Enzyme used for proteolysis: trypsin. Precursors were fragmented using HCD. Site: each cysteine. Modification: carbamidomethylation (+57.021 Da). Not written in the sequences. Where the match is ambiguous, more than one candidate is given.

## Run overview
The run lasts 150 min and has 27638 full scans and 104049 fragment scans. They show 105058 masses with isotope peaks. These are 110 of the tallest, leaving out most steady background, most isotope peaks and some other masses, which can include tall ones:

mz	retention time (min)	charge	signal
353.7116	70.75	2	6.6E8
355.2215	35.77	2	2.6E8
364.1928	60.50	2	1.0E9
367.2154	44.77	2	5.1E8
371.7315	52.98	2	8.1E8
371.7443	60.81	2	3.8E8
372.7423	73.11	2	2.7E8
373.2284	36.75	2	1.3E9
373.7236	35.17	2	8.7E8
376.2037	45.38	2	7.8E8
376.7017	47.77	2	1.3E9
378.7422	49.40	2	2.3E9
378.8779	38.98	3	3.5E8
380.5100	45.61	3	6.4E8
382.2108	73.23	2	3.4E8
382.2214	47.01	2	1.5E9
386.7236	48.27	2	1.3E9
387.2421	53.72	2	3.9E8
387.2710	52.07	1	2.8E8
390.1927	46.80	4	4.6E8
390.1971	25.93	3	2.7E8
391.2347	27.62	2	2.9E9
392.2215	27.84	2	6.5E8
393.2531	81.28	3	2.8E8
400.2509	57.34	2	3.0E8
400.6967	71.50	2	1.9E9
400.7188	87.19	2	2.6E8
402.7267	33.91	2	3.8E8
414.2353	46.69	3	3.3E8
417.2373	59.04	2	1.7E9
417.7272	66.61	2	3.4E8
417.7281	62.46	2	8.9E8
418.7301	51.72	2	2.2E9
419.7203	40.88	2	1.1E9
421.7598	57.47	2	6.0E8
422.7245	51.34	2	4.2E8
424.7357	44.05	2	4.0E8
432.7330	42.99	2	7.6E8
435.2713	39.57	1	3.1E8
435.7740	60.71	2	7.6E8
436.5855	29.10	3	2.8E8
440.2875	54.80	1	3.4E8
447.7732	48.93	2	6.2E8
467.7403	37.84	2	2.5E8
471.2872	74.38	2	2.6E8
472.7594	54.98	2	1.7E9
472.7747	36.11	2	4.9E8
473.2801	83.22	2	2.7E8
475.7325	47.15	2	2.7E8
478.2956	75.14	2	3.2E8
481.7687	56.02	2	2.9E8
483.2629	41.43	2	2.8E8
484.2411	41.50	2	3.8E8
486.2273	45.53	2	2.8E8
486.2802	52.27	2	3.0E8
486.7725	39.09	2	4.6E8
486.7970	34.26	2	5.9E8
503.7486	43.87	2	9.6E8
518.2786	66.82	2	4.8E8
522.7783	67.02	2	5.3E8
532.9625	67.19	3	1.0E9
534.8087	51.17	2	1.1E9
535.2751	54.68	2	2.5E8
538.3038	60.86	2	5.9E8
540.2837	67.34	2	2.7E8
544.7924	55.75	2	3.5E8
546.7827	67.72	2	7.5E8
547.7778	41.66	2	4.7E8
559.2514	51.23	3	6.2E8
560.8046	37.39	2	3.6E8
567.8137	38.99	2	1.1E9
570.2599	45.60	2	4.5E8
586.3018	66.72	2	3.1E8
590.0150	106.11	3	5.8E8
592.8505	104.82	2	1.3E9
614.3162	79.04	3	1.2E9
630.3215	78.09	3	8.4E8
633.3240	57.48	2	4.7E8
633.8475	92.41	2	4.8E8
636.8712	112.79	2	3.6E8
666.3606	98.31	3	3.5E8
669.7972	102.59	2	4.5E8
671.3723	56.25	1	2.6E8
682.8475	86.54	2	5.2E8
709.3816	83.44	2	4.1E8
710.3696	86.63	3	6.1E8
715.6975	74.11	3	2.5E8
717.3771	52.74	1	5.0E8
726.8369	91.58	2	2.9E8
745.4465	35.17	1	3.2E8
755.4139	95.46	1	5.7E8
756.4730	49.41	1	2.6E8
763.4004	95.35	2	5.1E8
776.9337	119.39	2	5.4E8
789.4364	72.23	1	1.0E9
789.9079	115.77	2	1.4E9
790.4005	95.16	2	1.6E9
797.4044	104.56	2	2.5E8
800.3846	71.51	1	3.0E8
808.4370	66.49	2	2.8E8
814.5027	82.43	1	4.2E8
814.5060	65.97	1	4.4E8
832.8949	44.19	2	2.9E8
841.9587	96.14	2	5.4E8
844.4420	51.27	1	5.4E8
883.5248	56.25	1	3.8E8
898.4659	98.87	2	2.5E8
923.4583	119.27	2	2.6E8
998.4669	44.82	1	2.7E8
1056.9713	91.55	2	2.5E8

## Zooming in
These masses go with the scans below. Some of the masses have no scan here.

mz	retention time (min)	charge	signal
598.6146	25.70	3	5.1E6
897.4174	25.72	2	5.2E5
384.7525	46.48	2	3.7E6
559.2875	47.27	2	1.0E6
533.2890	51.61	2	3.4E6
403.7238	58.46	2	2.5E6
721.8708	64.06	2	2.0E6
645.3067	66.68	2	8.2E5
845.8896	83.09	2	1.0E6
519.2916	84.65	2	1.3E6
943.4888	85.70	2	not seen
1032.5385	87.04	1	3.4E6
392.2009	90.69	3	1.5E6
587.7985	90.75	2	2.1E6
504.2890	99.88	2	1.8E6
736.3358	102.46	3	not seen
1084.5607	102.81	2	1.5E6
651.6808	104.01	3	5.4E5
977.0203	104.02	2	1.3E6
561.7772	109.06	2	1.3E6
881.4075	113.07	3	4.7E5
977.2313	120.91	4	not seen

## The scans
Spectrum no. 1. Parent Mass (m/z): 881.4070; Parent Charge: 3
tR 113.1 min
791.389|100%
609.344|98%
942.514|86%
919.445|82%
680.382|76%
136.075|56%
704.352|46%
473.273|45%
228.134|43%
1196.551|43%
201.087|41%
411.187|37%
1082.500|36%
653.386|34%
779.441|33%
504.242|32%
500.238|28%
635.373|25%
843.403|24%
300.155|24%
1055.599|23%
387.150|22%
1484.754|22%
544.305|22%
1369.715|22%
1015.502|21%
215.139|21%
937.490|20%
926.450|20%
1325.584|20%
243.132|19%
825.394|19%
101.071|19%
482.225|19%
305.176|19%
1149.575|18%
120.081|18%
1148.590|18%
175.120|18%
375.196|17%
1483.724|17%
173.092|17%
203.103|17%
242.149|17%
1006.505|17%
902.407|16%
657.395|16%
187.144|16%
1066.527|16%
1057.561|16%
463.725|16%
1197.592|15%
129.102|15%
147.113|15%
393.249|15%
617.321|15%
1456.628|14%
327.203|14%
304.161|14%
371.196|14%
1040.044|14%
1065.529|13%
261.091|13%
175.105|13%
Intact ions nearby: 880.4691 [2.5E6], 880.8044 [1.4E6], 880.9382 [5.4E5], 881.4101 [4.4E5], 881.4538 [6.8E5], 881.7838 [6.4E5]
Best hit: TTEDSPLVTLEMENYQSSIEAER, very high, 99%
Peak assignments:
- y1, 175.120
- y2, 304.161
- y3, 375.196
- y4, 504.242
- y5, 617.321
- y6, 704.352
- y7, 791.389
- y8, 919.445
- y9, 1082.500
- y10, 1196.551
- y11, 1325.584
- y12, 1456.628
- y17^2, 1006.505
- b2, 203.103
- b8, 843.403
- b10, 1057.561
- y5-H2O^2, 300.155
- y8-NH3, 902.407
- b8-H2O, 825.394
- b9-H2O, 926.450
- a2, 175.105
- internal PLVTLE, 653.386
- imm. Q, 101.071
- imm. Y, 136.075

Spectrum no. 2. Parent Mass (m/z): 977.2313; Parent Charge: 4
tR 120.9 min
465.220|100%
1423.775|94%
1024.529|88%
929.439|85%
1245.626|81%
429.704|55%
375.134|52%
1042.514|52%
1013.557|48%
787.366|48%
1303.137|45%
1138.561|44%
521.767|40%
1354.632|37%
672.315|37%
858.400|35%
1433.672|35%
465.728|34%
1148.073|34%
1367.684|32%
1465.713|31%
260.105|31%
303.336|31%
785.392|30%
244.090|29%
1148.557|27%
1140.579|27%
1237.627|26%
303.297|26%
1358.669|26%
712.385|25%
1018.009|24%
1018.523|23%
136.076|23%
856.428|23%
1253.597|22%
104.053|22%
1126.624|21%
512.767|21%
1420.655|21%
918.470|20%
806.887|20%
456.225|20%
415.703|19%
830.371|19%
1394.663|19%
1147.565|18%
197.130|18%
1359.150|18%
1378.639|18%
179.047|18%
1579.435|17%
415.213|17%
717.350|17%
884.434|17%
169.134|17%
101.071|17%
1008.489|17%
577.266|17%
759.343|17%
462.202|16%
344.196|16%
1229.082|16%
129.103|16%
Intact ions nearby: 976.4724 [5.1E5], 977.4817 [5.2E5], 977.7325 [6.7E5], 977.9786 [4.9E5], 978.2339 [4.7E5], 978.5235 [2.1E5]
Best hit: AM(ox)KDPEVAAIMQDPVMQSILQQAQQNPAALQEHMK, very high, 99%
Peak assignments:
- y3, 415.213
- y5, 672.315
- y6, 785.392
- y7, 856.428
- y9, 1024.529
- y9^2, 512.767
- y10, 1138.561
- y12, 1394.663
- y13, 1465.713
- y18^2, 1018.009
- y20^2, 1147.565
- y22^2, 1245.626
- y23^2, 1303.137
- b4, 462.202
- b7, 787.366
- b8, 858.400
- b8^2, 429.704
- b9, 929.439
- b9^2, 465.220
- b10, 1042.514
- b10^2, 521.767
- b15^2, 806.887
- y1-H2O, 129.103
- y24-NH3^2, 1358.669
- b9-H2O^2, 456.225
- b12-CH4SO, 1237.627
- b21-H2O^2, 1148.073
- b21-NH3^2, 1148.557
- internal QD, 244.090
- internal MQ, 260.105
- internal MQD, 375.134
- imm. Q, 101.071
- imm. M, 104.053

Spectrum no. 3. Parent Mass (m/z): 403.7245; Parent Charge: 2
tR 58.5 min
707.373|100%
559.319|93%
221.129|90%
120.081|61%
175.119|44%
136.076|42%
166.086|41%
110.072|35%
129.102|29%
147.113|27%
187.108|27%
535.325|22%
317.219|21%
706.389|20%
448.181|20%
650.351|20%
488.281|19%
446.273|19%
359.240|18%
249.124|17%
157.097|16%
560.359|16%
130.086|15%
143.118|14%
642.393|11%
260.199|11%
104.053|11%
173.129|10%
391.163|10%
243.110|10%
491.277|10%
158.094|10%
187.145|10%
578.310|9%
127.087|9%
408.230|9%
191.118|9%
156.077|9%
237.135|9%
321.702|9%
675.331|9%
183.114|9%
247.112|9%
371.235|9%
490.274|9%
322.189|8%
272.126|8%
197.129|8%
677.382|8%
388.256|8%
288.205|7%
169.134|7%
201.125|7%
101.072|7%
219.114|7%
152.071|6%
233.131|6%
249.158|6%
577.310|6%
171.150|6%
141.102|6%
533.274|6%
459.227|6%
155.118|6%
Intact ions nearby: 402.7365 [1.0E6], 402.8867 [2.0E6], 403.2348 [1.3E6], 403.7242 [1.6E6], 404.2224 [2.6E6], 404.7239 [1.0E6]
Best hit: VGDFAGIK, very high, 98%
Peak assignments:
- y1, 147.113
- y2, 260.199
- y3, 317.219
- y4, 388.256
- y5, 535.325
- y6, 650.351
- y7, 707.373
- b2, 157.097
- b3, 272.126
- y1-NH3, 130.086
- a2, 129.102
- internal GDFA, 391.163
- imm. F, 120.081

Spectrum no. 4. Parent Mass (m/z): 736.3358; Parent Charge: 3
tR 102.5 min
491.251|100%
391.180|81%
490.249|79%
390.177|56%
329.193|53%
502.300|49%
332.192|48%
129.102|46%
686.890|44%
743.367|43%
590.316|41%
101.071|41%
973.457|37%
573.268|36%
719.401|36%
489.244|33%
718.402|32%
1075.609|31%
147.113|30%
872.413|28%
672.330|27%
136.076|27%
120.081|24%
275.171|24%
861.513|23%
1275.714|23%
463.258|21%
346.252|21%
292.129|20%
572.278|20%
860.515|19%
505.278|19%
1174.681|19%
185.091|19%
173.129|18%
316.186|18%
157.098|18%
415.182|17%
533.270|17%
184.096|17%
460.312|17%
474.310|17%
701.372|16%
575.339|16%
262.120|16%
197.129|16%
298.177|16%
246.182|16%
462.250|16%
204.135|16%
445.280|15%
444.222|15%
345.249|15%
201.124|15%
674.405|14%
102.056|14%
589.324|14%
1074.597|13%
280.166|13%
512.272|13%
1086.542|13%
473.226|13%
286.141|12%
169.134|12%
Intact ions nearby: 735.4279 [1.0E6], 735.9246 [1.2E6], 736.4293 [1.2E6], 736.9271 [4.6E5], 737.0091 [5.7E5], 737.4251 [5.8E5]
Best hit: GVEEVEGEYELTEAVEDGPR, very high, 99%
Peak assignments:
- y3, 329.193
- y4, 444.222
- y5, 573.268
- y6, 672.330
- y7, 743.367
- y8, 872.413
- y9, 973.457
- y10, 1086.542
- b2, 157.098
- b3, 286.141
- b4, 415.182
- a2, 129.102
- internal ELTE, 473.226
- imm. E, 102.056
- imm. Y, 136.076

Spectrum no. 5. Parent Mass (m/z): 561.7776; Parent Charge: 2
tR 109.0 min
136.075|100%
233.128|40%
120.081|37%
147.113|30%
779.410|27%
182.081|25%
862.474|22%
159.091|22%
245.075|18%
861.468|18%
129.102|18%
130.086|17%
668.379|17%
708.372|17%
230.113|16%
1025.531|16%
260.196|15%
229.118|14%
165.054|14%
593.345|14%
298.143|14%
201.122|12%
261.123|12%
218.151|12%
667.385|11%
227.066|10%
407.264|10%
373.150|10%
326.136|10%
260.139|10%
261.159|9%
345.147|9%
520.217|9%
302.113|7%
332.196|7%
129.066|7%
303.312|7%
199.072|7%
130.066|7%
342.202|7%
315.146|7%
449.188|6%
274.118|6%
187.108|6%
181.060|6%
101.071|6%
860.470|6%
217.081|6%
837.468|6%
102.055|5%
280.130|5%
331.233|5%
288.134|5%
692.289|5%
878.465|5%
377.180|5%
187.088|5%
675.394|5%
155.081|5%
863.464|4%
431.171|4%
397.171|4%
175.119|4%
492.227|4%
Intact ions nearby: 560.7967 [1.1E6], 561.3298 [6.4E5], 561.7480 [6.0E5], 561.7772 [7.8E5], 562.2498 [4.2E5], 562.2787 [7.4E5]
Best hit: EDVADWFIK, very high, 99%
Peak assignments:
- y1, 147.113
- y2, 260.196
- y3, 407.264
- y4, 593.345
- y5, 708.372
- y6, 779.410
- y7, 878.465
- b2, 245.075
- y1-H2O, 129.102
- y1-NH3, 130.086
- y7-H2O, 860.470
- b2-H2O, 227.066
- b3-H2O, 326.136
- b4-H2O, 397.171
- a1, 102.055
- a2, 217.081
- internal ADW, 373.150
- internal ADWF, 520.217
- imm. F, 120.081
- imm. W, 159.091

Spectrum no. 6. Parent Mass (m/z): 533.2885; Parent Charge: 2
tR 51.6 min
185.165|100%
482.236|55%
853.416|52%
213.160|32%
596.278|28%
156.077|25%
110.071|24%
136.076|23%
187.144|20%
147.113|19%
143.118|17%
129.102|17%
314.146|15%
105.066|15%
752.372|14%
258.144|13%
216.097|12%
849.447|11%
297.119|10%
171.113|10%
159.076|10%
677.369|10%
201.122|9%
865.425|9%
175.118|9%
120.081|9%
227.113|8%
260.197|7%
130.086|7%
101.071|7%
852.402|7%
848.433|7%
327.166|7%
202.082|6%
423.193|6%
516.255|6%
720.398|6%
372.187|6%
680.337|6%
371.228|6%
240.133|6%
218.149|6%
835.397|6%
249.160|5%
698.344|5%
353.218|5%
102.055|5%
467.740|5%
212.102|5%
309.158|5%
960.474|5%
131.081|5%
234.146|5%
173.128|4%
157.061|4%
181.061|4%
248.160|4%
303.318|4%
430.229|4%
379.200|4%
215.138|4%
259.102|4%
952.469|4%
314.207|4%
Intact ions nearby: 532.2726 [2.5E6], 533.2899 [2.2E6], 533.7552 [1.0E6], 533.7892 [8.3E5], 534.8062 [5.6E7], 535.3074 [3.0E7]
Best hit: LVTGVNPASAH, very high, 99%
Peak assignments:
- y1, 156.077
- y2, 227.113
- y3, 314.146
- y5, 482.236
- y6, 596.278
- y8, 752.372
- y9, 853.416
- b2, 213.160
- b3, 314.207
- b4, 371.228
- y9-H2O, 835.397
- y10-H2O^2, 467.740
- b4-H2O, 353.218
- a2, 185.165
- internal TG-CO, 131.081
- internal TG, 159.076
- internal VT-CO, 173.128
- internal VT, 201.122
- internal NP, 212.102
- internal VTG-H2O, 240.133
- internal VTG, 258.144
- internal PASA, 327.166
- internal TGVN, 372.187
- imm. H, 110.071

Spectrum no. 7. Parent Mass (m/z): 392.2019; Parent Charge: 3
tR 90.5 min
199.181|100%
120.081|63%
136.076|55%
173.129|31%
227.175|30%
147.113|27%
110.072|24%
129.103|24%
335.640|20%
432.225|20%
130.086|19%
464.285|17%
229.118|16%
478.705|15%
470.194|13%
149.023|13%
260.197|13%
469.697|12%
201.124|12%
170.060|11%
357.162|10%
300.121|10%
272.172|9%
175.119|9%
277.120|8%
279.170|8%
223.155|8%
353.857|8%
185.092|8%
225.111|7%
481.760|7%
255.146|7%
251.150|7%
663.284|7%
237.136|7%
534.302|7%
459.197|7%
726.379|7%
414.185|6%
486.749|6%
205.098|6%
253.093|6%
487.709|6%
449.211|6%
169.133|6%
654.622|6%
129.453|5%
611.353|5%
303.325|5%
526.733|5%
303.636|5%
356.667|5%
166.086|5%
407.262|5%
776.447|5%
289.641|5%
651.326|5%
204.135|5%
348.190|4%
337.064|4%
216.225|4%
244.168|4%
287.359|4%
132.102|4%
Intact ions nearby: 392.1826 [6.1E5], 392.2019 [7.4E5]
Best hit: DPVHDFGFLK, very high, 99%
Peak assignments:
- y1, 147.113
- y2, 260.197
- y3, 407.262
- y3^2, 204.135
- y4, 464.285
- y5, 611.353
- y6, 726.379
- y7^2, 432.225
- y8^2, 481.760
- y9^3, 353.857
- b4, 449.211
- b4^2, 225.111
- y1-H2O, 129.103
- y1-NH3, 130.086
- a2, 185.092
- imm. H, 110.072
- imm. F, 120.081

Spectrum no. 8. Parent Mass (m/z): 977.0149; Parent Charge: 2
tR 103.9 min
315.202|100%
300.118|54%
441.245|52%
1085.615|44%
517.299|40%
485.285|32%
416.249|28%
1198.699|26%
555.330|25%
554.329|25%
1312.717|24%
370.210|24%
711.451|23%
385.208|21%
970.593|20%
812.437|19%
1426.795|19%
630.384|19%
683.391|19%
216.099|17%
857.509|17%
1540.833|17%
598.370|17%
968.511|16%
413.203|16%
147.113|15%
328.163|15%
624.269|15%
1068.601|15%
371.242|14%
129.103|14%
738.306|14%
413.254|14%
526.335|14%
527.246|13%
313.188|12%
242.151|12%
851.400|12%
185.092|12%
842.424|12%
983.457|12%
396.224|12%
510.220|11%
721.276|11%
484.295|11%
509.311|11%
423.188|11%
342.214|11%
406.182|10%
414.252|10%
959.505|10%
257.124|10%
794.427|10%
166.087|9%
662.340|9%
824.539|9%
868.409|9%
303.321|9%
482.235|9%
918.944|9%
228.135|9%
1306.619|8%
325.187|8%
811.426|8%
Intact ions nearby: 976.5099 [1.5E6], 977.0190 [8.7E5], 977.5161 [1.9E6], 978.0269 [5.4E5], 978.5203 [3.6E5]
Best hit: PSDLNNNLDLNLITTPAK, very high, 99%
Peak assignments:
- y1, 147.113
- y3, 315.202
- y4, 416.249
- y5, 517.299
- y6, 630.384
- y8, 857.509
- y9, 970.593
- y10, 1085.615
- y11, 1198.699
- y13, 1426.795
- y14, 1540.833
- b2, 185.092
- b3, 300.118
- b4, 413.203
- b5, 527.246
- b8, 868.409
- b9, 983.457
- y1-H2O, 129.103
- y10-NH3, 1068.601
- b5-NH3, 510.220
- b6-NH3, 624.269
- b7-NH3, 738.306
- b8-NH3, 851.400
- b12-NH3, 1306.619
- a4, 385.208
- parent-NH3^2, 968.511
- internal LN, 228.135

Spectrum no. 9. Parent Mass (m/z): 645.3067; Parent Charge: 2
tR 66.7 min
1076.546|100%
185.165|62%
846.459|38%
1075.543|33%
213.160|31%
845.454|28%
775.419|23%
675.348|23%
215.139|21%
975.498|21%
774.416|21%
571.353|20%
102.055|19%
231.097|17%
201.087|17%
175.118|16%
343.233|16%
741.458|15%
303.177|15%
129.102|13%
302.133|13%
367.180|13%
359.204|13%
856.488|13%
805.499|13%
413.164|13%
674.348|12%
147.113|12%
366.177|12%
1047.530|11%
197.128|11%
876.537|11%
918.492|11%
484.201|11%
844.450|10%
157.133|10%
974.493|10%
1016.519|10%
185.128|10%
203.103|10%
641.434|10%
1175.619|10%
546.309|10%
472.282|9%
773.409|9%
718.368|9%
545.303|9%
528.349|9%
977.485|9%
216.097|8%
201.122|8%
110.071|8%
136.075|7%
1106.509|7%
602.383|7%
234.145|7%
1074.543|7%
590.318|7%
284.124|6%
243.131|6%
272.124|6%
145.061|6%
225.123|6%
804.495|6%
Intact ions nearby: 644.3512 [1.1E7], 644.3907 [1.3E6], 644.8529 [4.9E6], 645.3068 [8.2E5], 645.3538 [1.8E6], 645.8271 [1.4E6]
Best hit: SGECDGIVLSPR, high, 90%
Peak assignments:
- y1, 175.118
- y3, 359.204
- y4, 472.282
- y5, 571.353
- y7, 741.458
- y8, 856.488
- y9, 1016.519
- b2, 145.061
- imm. E, 102.055

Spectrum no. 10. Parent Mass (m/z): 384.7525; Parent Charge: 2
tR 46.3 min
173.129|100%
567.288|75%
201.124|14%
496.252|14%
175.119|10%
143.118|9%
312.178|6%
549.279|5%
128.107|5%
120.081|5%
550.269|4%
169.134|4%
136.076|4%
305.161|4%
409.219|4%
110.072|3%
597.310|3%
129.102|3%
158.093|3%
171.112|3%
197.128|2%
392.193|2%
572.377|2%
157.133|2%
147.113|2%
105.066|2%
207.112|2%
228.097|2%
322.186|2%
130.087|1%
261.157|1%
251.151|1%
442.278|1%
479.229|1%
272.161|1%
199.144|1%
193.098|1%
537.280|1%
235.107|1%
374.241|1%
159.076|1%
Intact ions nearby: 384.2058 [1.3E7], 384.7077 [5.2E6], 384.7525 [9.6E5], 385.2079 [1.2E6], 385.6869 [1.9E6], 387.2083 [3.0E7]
Best hit: PVVVINK, very low, 35%
Peak assignments:
- y1, 147.113
- y2, 261.157
- y3, 374.241
- y5, 572.377
- b2, 197.128
- y1-H2O, 129.102
- y1-NH3, 130.087
- a2, 169.134

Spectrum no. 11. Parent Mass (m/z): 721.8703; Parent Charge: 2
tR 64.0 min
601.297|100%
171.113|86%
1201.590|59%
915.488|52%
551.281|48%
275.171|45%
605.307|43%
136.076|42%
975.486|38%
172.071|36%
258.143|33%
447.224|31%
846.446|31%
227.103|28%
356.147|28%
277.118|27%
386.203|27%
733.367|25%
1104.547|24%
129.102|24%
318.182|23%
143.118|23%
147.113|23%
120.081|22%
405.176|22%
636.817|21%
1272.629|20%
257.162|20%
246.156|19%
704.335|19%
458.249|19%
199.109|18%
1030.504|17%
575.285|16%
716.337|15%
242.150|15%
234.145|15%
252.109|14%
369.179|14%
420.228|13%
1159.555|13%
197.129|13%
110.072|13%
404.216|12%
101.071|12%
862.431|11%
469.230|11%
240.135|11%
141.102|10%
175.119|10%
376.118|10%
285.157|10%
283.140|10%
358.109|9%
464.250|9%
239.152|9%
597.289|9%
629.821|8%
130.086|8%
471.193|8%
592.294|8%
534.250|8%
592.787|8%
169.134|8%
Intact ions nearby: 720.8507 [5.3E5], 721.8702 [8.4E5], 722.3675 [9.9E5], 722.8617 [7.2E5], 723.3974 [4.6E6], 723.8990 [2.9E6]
Best hit: VAAPEELQGQCLK, very high, 99%
Peak assignments:
- y1, 147.113
- y3, 420.228
- y5, 605.307
- y6, 733.367
- y7, 846.446
- y8, 975.486
- y9, 1104.547
- y10, 1201.590
- y10^2, 601.297
- y11, 1272.629
- y11^2, 636.817
- b2, 171.113
- b3, 242.150
- b6, 597.289
- y1-H2O, 129.102
- y1-NH3, 130.086
- y6-NH3, 716.337
- y10-H2O^2, 592.294
- y10-NH3^2, 592.787
- a2, 143.118
- internal AAP, 240.135
- internal PEE, 356.147
- internal AAPE, 369.179
- internal PEEL, 469.230
- imm. Q, 101.071

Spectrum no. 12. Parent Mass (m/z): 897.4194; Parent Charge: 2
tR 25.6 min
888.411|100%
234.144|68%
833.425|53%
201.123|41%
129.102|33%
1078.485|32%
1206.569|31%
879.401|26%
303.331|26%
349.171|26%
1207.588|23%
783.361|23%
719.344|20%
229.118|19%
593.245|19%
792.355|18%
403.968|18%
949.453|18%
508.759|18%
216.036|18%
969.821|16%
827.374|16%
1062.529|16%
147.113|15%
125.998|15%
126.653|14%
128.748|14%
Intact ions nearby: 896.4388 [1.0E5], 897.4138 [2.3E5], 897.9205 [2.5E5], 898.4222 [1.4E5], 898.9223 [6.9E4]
Best hit: EVETEKEEVKEDDSK, very high, 99%
Peak assignments:
- y1, 147.113
- y2, 234.144
- y3, 349.171
- y5, 593.245
- y8, 949.453
- y9, 1078.485
- y10, 1206.569
- y13^2, 783.361
- b2, 229.118
- y1-H2O, 129.102
- b7-H2O, 827.374
- a2, 201.123
- parent-H2O^2, 888.411

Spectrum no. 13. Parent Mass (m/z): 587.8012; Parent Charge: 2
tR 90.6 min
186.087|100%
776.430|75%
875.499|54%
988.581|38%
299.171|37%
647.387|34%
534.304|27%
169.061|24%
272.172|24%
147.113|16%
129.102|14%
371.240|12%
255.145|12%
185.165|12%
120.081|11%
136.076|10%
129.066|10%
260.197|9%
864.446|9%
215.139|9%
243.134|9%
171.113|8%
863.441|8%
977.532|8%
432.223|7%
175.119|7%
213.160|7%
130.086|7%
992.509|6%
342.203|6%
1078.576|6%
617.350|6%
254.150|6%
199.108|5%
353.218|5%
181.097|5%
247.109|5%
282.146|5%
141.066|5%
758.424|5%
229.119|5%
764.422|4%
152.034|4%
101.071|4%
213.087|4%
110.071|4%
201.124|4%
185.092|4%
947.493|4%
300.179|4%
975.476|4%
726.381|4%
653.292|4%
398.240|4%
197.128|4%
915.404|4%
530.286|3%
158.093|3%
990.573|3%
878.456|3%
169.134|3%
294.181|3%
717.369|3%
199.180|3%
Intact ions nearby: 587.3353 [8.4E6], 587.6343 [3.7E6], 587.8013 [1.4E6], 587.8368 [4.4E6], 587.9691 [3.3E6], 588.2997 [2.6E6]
The same neutral mass as scan 7, at another charge and at about the same time. Shared peaks include that scan's y1, y2, y6 and y7^2.
Best hit: DPVHDFGFLK, high, 90%
Peak assignments:
- y1, 147.113
- y2, 260.197
- y6, 726.381
- y7, 863.441
- y7^2, 432.223
- y9^2, 530.286
- b2, 213.087
- b8, 915.404
- y1-H2O, 129.102
- y1-NH3, 130.086
- a2, 185.092
- imm. H, 110.071
- imm. F, 120.081

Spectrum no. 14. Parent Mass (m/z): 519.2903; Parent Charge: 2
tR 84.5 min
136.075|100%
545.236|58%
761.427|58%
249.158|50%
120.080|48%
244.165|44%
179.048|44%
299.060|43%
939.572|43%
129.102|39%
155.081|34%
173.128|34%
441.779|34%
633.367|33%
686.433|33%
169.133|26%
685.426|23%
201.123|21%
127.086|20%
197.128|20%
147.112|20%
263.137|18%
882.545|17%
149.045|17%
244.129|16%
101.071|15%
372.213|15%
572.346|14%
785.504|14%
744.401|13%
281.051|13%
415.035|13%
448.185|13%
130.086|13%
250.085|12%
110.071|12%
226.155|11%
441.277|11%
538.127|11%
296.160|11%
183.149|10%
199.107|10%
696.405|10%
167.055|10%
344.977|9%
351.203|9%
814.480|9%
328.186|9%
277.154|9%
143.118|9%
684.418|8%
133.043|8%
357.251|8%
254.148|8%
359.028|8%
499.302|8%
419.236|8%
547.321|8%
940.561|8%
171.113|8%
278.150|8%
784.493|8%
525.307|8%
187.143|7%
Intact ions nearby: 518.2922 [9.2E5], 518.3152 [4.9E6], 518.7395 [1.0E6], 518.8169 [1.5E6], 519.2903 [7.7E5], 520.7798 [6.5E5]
Best hit: YLQTIRPF, high, 95%
Peak assignments:
- y2, 263.137
- y3, 419.236
- y5, 633.367
- y6, 761.427
- b2, 277.154
- y6-NH3, 744.401
- y6-H2O^2, 372.213
- a2, 249.158
- imm. Q, 101.071
- imm. F, 120.080
- imm. Y, 136.075

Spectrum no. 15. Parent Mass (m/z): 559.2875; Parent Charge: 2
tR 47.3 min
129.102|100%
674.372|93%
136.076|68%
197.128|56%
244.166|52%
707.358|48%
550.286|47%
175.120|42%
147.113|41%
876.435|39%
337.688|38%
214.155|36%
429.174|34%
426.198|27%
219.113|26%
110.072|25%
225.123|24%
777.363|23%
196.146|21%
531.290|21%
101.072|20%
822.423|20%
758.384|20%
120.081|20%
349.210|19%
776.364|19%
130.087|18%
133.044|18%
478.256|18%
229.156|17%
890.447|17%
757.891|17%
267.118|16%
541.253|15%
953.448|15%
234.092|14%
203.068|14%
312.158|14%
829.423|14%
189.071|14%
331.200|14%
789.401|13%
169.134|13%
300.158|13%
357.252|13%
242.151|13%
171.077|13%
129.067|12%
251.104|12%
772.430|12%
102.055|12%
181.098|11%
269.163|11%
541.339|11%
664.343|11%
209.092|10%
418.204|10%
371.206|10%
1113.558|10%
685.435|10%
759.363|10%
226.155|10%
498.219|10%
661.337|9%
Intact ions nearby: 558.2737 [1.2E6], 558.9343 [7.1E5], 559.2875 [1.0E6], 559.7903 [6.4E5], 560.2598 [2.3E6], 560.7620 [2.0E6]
Best hit: QLSDPVETTK, very high, 99%
Peak assignments:
- y1, 147.113
- y3, 349.210
- y4, 478.256
- y6, 674.372
- y6^2, 337.688
- y7, 789.401
- y8, 876.435
- b2, 242.151
- b5, 541.253
- y1-H2O, 129.102
- y1-NH3, 130.087
- y3-H2O, 331.200
- b2-NH3, 225.123
- b3-NH3, 312.158
- b4-H2O, 426.198
- b9-H2O, 953.448
- a1, 101.072
- a2, 214.155
- parent-H2O^2, 550.286
- imm. E, 102.055

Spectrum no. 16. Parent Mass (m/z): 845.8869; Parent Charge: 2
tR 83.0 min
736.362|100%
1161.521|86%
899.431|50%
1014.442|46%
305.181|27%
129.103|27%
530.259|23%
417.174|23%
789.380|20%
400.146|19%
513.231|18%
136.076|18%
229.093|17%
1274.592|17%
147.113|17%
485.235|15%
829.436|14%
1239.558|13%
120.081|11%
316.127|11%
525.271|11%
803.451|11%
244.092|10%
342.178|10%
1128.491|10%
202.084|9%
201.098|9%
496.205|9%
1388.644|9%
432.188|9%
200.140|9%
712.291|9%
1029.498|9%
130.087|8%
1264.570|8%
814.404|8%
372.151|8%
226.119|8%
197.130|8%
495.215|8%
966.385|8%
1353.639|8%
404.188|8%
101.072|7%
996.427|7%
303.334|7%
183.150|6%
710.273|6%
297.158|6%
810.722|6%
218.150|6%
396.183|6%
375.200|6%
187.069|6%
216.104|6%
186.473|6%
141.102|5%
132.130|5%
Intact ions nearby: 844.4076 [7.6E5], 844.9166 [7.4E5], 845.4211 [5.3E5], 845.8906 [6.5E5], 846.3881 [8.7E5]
Best hit: TSNNLFDYPNGYSAK, very high, 99%
Peak assignments:
- y1, 147.113
- y2, 218.150
- y3, 305.181
- y5, 525.271
- y7, 736.362
- y8, 899.431
- y9, 1014.442
- y10, 1161.521
- y11, 1274.592
- y12, 1388.644
- b4, 417.174
- b5, 530.259
- y1-H2O, 129.103
- y1-NH3, 130.087
- y2-H2O, 200.140
- y9-H2O, 996.427
- b4-NH3, 400.146
- b5-NH3, 513.231
- internal NN-CO, 201.098
- internal SN, 202.084
- internal NN, 229.093
- internal SNN, 316.127
- internal NNL, 342.178
- internal NLF, 375.200
- internal YPNG, 432.188
- imm. F, 120.081
- imm. Y, 136.076

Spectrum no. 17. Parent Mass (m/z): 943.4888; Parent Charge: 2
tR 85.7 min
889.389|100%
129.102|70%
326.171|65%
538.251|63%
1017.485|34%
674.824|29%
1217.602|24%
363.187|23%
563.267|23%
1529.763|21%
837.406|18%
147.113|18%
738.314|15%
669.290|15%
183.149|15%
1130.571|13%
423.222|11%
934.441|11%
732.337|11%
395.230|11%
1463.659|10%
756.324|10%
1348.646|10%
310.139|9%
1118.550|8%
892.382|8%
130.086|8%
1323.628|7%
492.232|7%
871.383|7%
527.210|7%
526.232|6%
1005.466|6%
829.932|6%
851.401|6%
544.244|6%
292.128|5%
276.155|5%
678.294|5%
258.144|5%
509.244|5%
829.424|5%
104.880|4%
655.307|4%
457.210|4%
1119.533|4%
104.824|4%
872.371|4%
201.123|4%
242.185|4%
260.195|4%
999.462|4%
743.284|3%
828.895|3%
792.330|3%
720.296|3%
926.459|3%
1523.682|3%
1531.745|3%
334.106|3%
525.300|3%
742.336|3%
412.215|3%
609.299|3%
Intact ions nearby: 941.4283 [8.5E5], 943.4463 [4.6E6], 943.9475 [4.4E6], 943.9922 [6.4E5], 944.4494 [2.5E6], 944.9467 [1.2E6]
Best hit: DLKPSNILINENCDLK, high, 90%
Peak assignments:
- y1, 147.113
- y2, 260.195
- y7, 892.382
- y8, 1005.466
- y9, 1118.550
- y13, 1529.763
- y14^2, 829.424
- y1-H2O, 129.102
- y1-NH3, 130.086
- y2-H2O, 242.185
- a2, 201.123
- y14^2 13C, 829.932

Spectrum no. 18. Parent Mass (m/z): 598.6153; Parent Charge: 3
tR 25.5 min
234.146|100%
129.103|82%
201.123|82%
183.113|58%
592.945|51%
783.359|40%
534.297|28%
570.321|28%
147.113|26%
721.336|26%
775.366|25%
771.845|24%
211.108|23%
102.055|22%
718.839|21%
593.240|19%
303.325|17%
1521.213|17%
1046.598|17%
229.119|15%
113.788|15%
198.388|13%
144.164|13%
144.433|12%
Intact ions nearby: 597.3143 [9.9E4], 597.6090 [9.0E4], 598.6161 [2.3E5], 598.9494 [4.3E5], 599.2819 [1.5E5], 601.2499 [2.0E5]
The same neutral mass as scan 12, at another charge and at about the same time. The peaks in common include that scan's b2, y1, y2, y5 and y13^2.
Best hit: EVETEKEEVKEDDSK, high, 90%
Peak assignments:
- y1, 147.113
- y2, 234.146
- y5, 593.240
- y6, 721.336
- y12^2, 718.839
- y13^2, 783.359
- b2, 229.119
- y1-H2O, 129.103
- b2-H2O, 211.108
- b13-H2O^2, 771.845
- a1, 102.055
- a2, 201.123
- parent-NH3^3, 592.945

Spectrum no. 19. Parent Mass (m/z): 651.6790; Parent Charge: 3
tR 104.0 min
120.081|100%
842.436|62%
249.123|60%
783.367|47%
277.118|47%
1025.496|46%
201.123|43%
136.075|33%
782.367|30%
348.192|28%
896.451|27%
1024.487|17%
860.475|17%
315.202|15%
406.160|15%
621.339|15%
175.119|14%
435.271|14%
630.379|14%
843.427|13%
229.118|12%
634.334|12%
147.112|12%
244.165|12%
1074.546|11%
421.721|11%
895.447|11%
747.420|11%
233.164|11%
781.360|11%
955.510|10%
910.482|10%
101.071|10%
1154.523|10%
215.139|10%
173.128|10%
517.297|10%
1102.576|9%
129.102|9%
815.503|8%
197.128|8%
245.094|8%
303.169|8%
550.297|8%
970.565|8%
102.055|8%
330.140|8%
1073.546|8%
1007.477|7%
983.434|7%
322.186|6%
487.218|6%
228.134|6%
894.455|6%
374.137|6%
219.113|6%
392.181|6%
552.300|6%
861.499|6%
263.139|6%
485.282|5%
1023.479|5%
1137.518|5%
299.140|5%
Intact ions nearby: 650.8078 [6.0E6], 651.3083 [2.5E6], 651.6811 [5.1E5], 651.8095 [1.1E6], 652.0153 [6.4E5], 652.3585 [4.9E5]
Same neutral mass as scan 8, in a different charge state and at about the same time. Shared peaks include scan 8's y1, y3, y5 and y6.
Best hit: PSDLNNNLDLNLITTPAK, low, 60%
Peak assignments:
- y1, 147.112
- y3, 315.202
- y5, 517.297
- y6, 630.379
- b9, 983.434
- y1-H2O, 129.102
- y2-NH3, 201.123

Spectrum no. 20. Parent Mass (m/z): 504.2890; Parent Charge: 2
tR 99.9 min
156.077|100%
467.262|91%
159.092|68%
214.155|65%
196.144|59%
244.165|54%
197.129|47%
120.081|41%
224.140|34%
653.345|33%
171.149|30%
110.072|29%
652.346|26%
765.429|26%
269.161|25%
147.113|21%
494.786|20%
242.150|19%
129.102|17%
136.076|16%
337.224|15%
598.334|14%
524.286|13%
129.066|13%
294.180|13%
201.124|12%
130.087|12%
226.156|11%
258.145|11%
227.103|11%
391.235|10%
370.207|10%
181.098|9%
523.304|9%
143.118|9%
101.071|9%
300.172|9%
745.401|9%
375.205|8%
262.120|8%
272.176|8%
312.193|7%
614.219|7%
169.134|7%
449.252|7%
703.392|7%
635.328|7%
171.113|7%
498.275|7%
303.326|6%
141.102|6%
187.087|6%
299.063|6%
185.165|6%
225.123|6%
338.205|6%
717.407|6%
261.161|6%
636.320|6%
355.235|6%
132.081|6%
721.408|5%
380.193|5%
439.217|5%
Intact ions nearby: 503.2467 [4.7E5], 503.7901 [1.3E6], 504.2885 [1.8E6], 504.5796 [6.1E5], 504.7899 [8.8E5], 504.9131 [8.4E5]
Best hit: QILWPTLH, very high, 99%
Peak assignments:
- y1, 156.077
- y2, 269.161
- y3, 370.207
- y4, 467.262
- y5, 653.345
- b2, 242.150
- b3, 355.235
- y4-H2O, 449.252
- y5-H2O, 635.328
- b2-H2O, 224.140
- b2-NH3, 225.123
- b3-H2O, 337.224
- b3-NH3, 338.205
- b4-H2O, 523.304
- b4-NH3, 524.286
- b6-H2O, 721.408
- a1, 101.071
- a2, 214.155
- internal LW-CO, 272.176
- internal PTL-H2O, 294.180
- internal LW, 300.172
- internal PTL, 312.193
- internal LWPT, 498.275
- imm. H, 110.072
- imm. W, 159.092

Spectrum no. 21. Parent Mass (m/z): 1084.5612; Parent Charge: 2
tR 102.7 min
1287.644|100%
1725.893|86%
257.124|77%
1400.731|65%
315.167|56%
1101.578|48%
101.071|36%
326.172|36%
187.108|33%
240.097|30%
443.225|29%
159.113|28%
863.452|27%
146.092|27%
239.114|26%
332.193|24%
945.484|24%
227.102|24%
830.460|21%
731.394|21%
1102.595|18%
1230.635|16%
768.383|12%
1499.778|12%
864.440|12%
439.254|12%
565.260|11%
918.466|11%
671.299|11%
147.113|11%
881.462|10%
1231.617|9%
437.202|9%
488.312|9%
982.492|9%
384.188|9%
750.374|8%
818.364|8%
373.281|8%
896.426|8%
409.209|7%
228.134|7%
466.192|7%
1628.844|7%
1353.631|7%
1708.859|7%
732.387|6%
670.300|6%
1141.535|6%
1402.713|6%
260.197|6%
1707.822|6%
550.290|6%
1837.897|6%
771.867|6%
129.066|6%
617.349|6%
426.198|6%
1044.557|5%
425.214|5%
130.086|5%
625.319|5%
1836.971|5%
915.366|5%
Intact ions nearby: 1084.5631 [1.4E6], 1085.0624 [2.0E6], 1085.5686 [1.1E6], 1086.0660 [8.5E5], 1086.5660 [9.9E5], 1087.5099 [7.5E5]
Best hit: SVQQPEVLGEGVDVNEDLIK, very high, 99%
Peak assignments:
- y1, 147.113
- y2, 260.197
- y3, 373.281
- y4, 488.312
- y5, 617.349
- y6, 731.394
- y7, 830.460
- y8, 945.484
- y9, 1044.557
- y10, 1101.578
- y11, 1230.635
- y12, 1287.644
- y13, 1400.731
- y14, 1499.778
- y15, 1628.844
- y16, 1725.893
- y16^2, 863.452
- b2, 187.108
- b3, 315.167
- b4, 443.225
- b7, 768.383
- b8, 881.462
- y1-NH3, 130.086
- y16-NH3, 1708.859
- y17-H2O^2, 918.466
- y18-H2O^2, 982.492
- b4-H2O, 425.214
- b4-NH3, 426.198
- b7-H2O, 750.374
- b8-NH3, 864.440
- a2, 159.113
- internal PE, 227.102
- internal VQ, 228.134
- internal QQ, 257.124
- internal PEV, 326.172
- internal PEVL, 439.254
- internal PEVLGE, 625.319
- imm. Q, 101.071

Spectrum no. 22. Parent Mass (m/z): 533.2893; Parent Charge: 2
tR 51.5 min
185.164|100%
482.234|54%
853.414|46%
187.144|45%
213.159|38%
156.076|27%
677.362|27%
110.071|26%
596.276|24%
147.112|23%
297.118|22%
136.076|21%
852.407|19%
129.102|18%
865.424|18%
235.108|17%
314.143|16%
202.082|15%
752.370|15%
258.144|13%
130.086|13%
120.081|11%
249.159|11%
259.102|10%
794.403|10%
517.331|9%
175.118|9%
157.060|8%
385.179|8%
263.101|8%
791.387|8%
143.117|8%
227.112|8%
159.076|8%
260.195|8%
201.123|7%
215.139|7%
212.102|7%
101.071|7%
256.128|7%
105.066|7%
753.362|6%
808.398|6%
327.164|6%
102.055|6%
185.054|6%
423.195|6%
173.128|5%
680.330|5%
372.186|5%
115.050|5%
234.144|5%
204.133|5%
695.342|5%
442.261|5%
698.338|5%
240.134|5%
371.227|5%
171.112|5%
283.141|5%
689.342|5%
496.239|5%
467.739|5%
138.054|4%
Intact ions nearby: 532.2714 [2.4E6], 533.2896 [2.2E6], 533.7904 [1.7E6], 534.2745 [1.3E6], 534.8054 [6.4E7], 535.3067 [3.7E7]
The same precursor as scan 6 and at about the same time. The peaks in common include scan 6's b4, y1, y2, y3, y5, y6, y8 and y9.
Best hit: LVTGVNPASAH, very high, 99%
Peak assignments:
- y1, 156.076
- y2, 227.112
- y3, 314.143
- y4, 385.179
- y5, 482.234
- y6, 596.276
- y7, 695.342
- y8, 752.370
- y9, 853.414
- b2, 213.159
- b4, 371.227
- y10-H2O^2, 467.739
- a2, 185.164
- internal TG, 159.076
- internal VT-CO, 173.128
- internal VT, 201.123
- internal NP, 212.102
- internal VTG-H2O, 240.134
- internal PAS, 256.128
- internal VTG, 258.144
- internal NPA, 283.141
- internal PASA, 327.164
- internal TGVN, 372.186
- imm. H, 110.071

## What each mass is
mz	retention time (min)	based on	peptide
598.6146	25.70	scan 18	EVETEKEEVKEDDSK
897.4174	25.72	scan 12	EVETEKEEVKEDDSK
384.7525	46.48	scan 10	PVVVINK (only a guess)
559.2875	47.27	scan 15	QLSDPVETTK
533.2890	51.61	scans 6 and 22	LVTGVNPASAH
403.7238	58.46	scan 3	VGDFAGIK
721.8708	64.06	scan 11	VAAPEELQGQCLK
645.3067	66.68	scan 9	SGECDGIVLSPR
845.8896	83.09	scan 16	TSNNLFDYPNGYSAK
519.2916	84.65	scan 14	YLQTIRPF
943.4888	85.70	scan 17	DLKPSNILINENCDLK
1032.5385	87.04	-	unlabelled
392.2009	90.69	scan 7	DPVHDFGFLK
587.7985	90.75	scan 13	DPVHDFGFLK
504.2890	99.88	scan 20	QILWPTLH
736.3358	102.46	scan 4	GVEEVEGEYELTEAVEDGPR
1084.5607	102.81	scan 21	SVQQPEVLGEGVDVNEDLIK
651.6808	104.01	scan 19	PSDLNNNLDLNLITTPAK (uncertain)
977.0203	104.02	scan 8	PSDLNNNLDLNLITTPAK
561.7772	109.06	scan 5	EDVADWFIK
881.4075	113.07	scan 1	TTEDSPLVTLEMENYQSSIEAER
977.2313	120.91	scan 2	AM(ox)KDPEVAAIMQDPVMQSILQQAQQNPAALQEHMK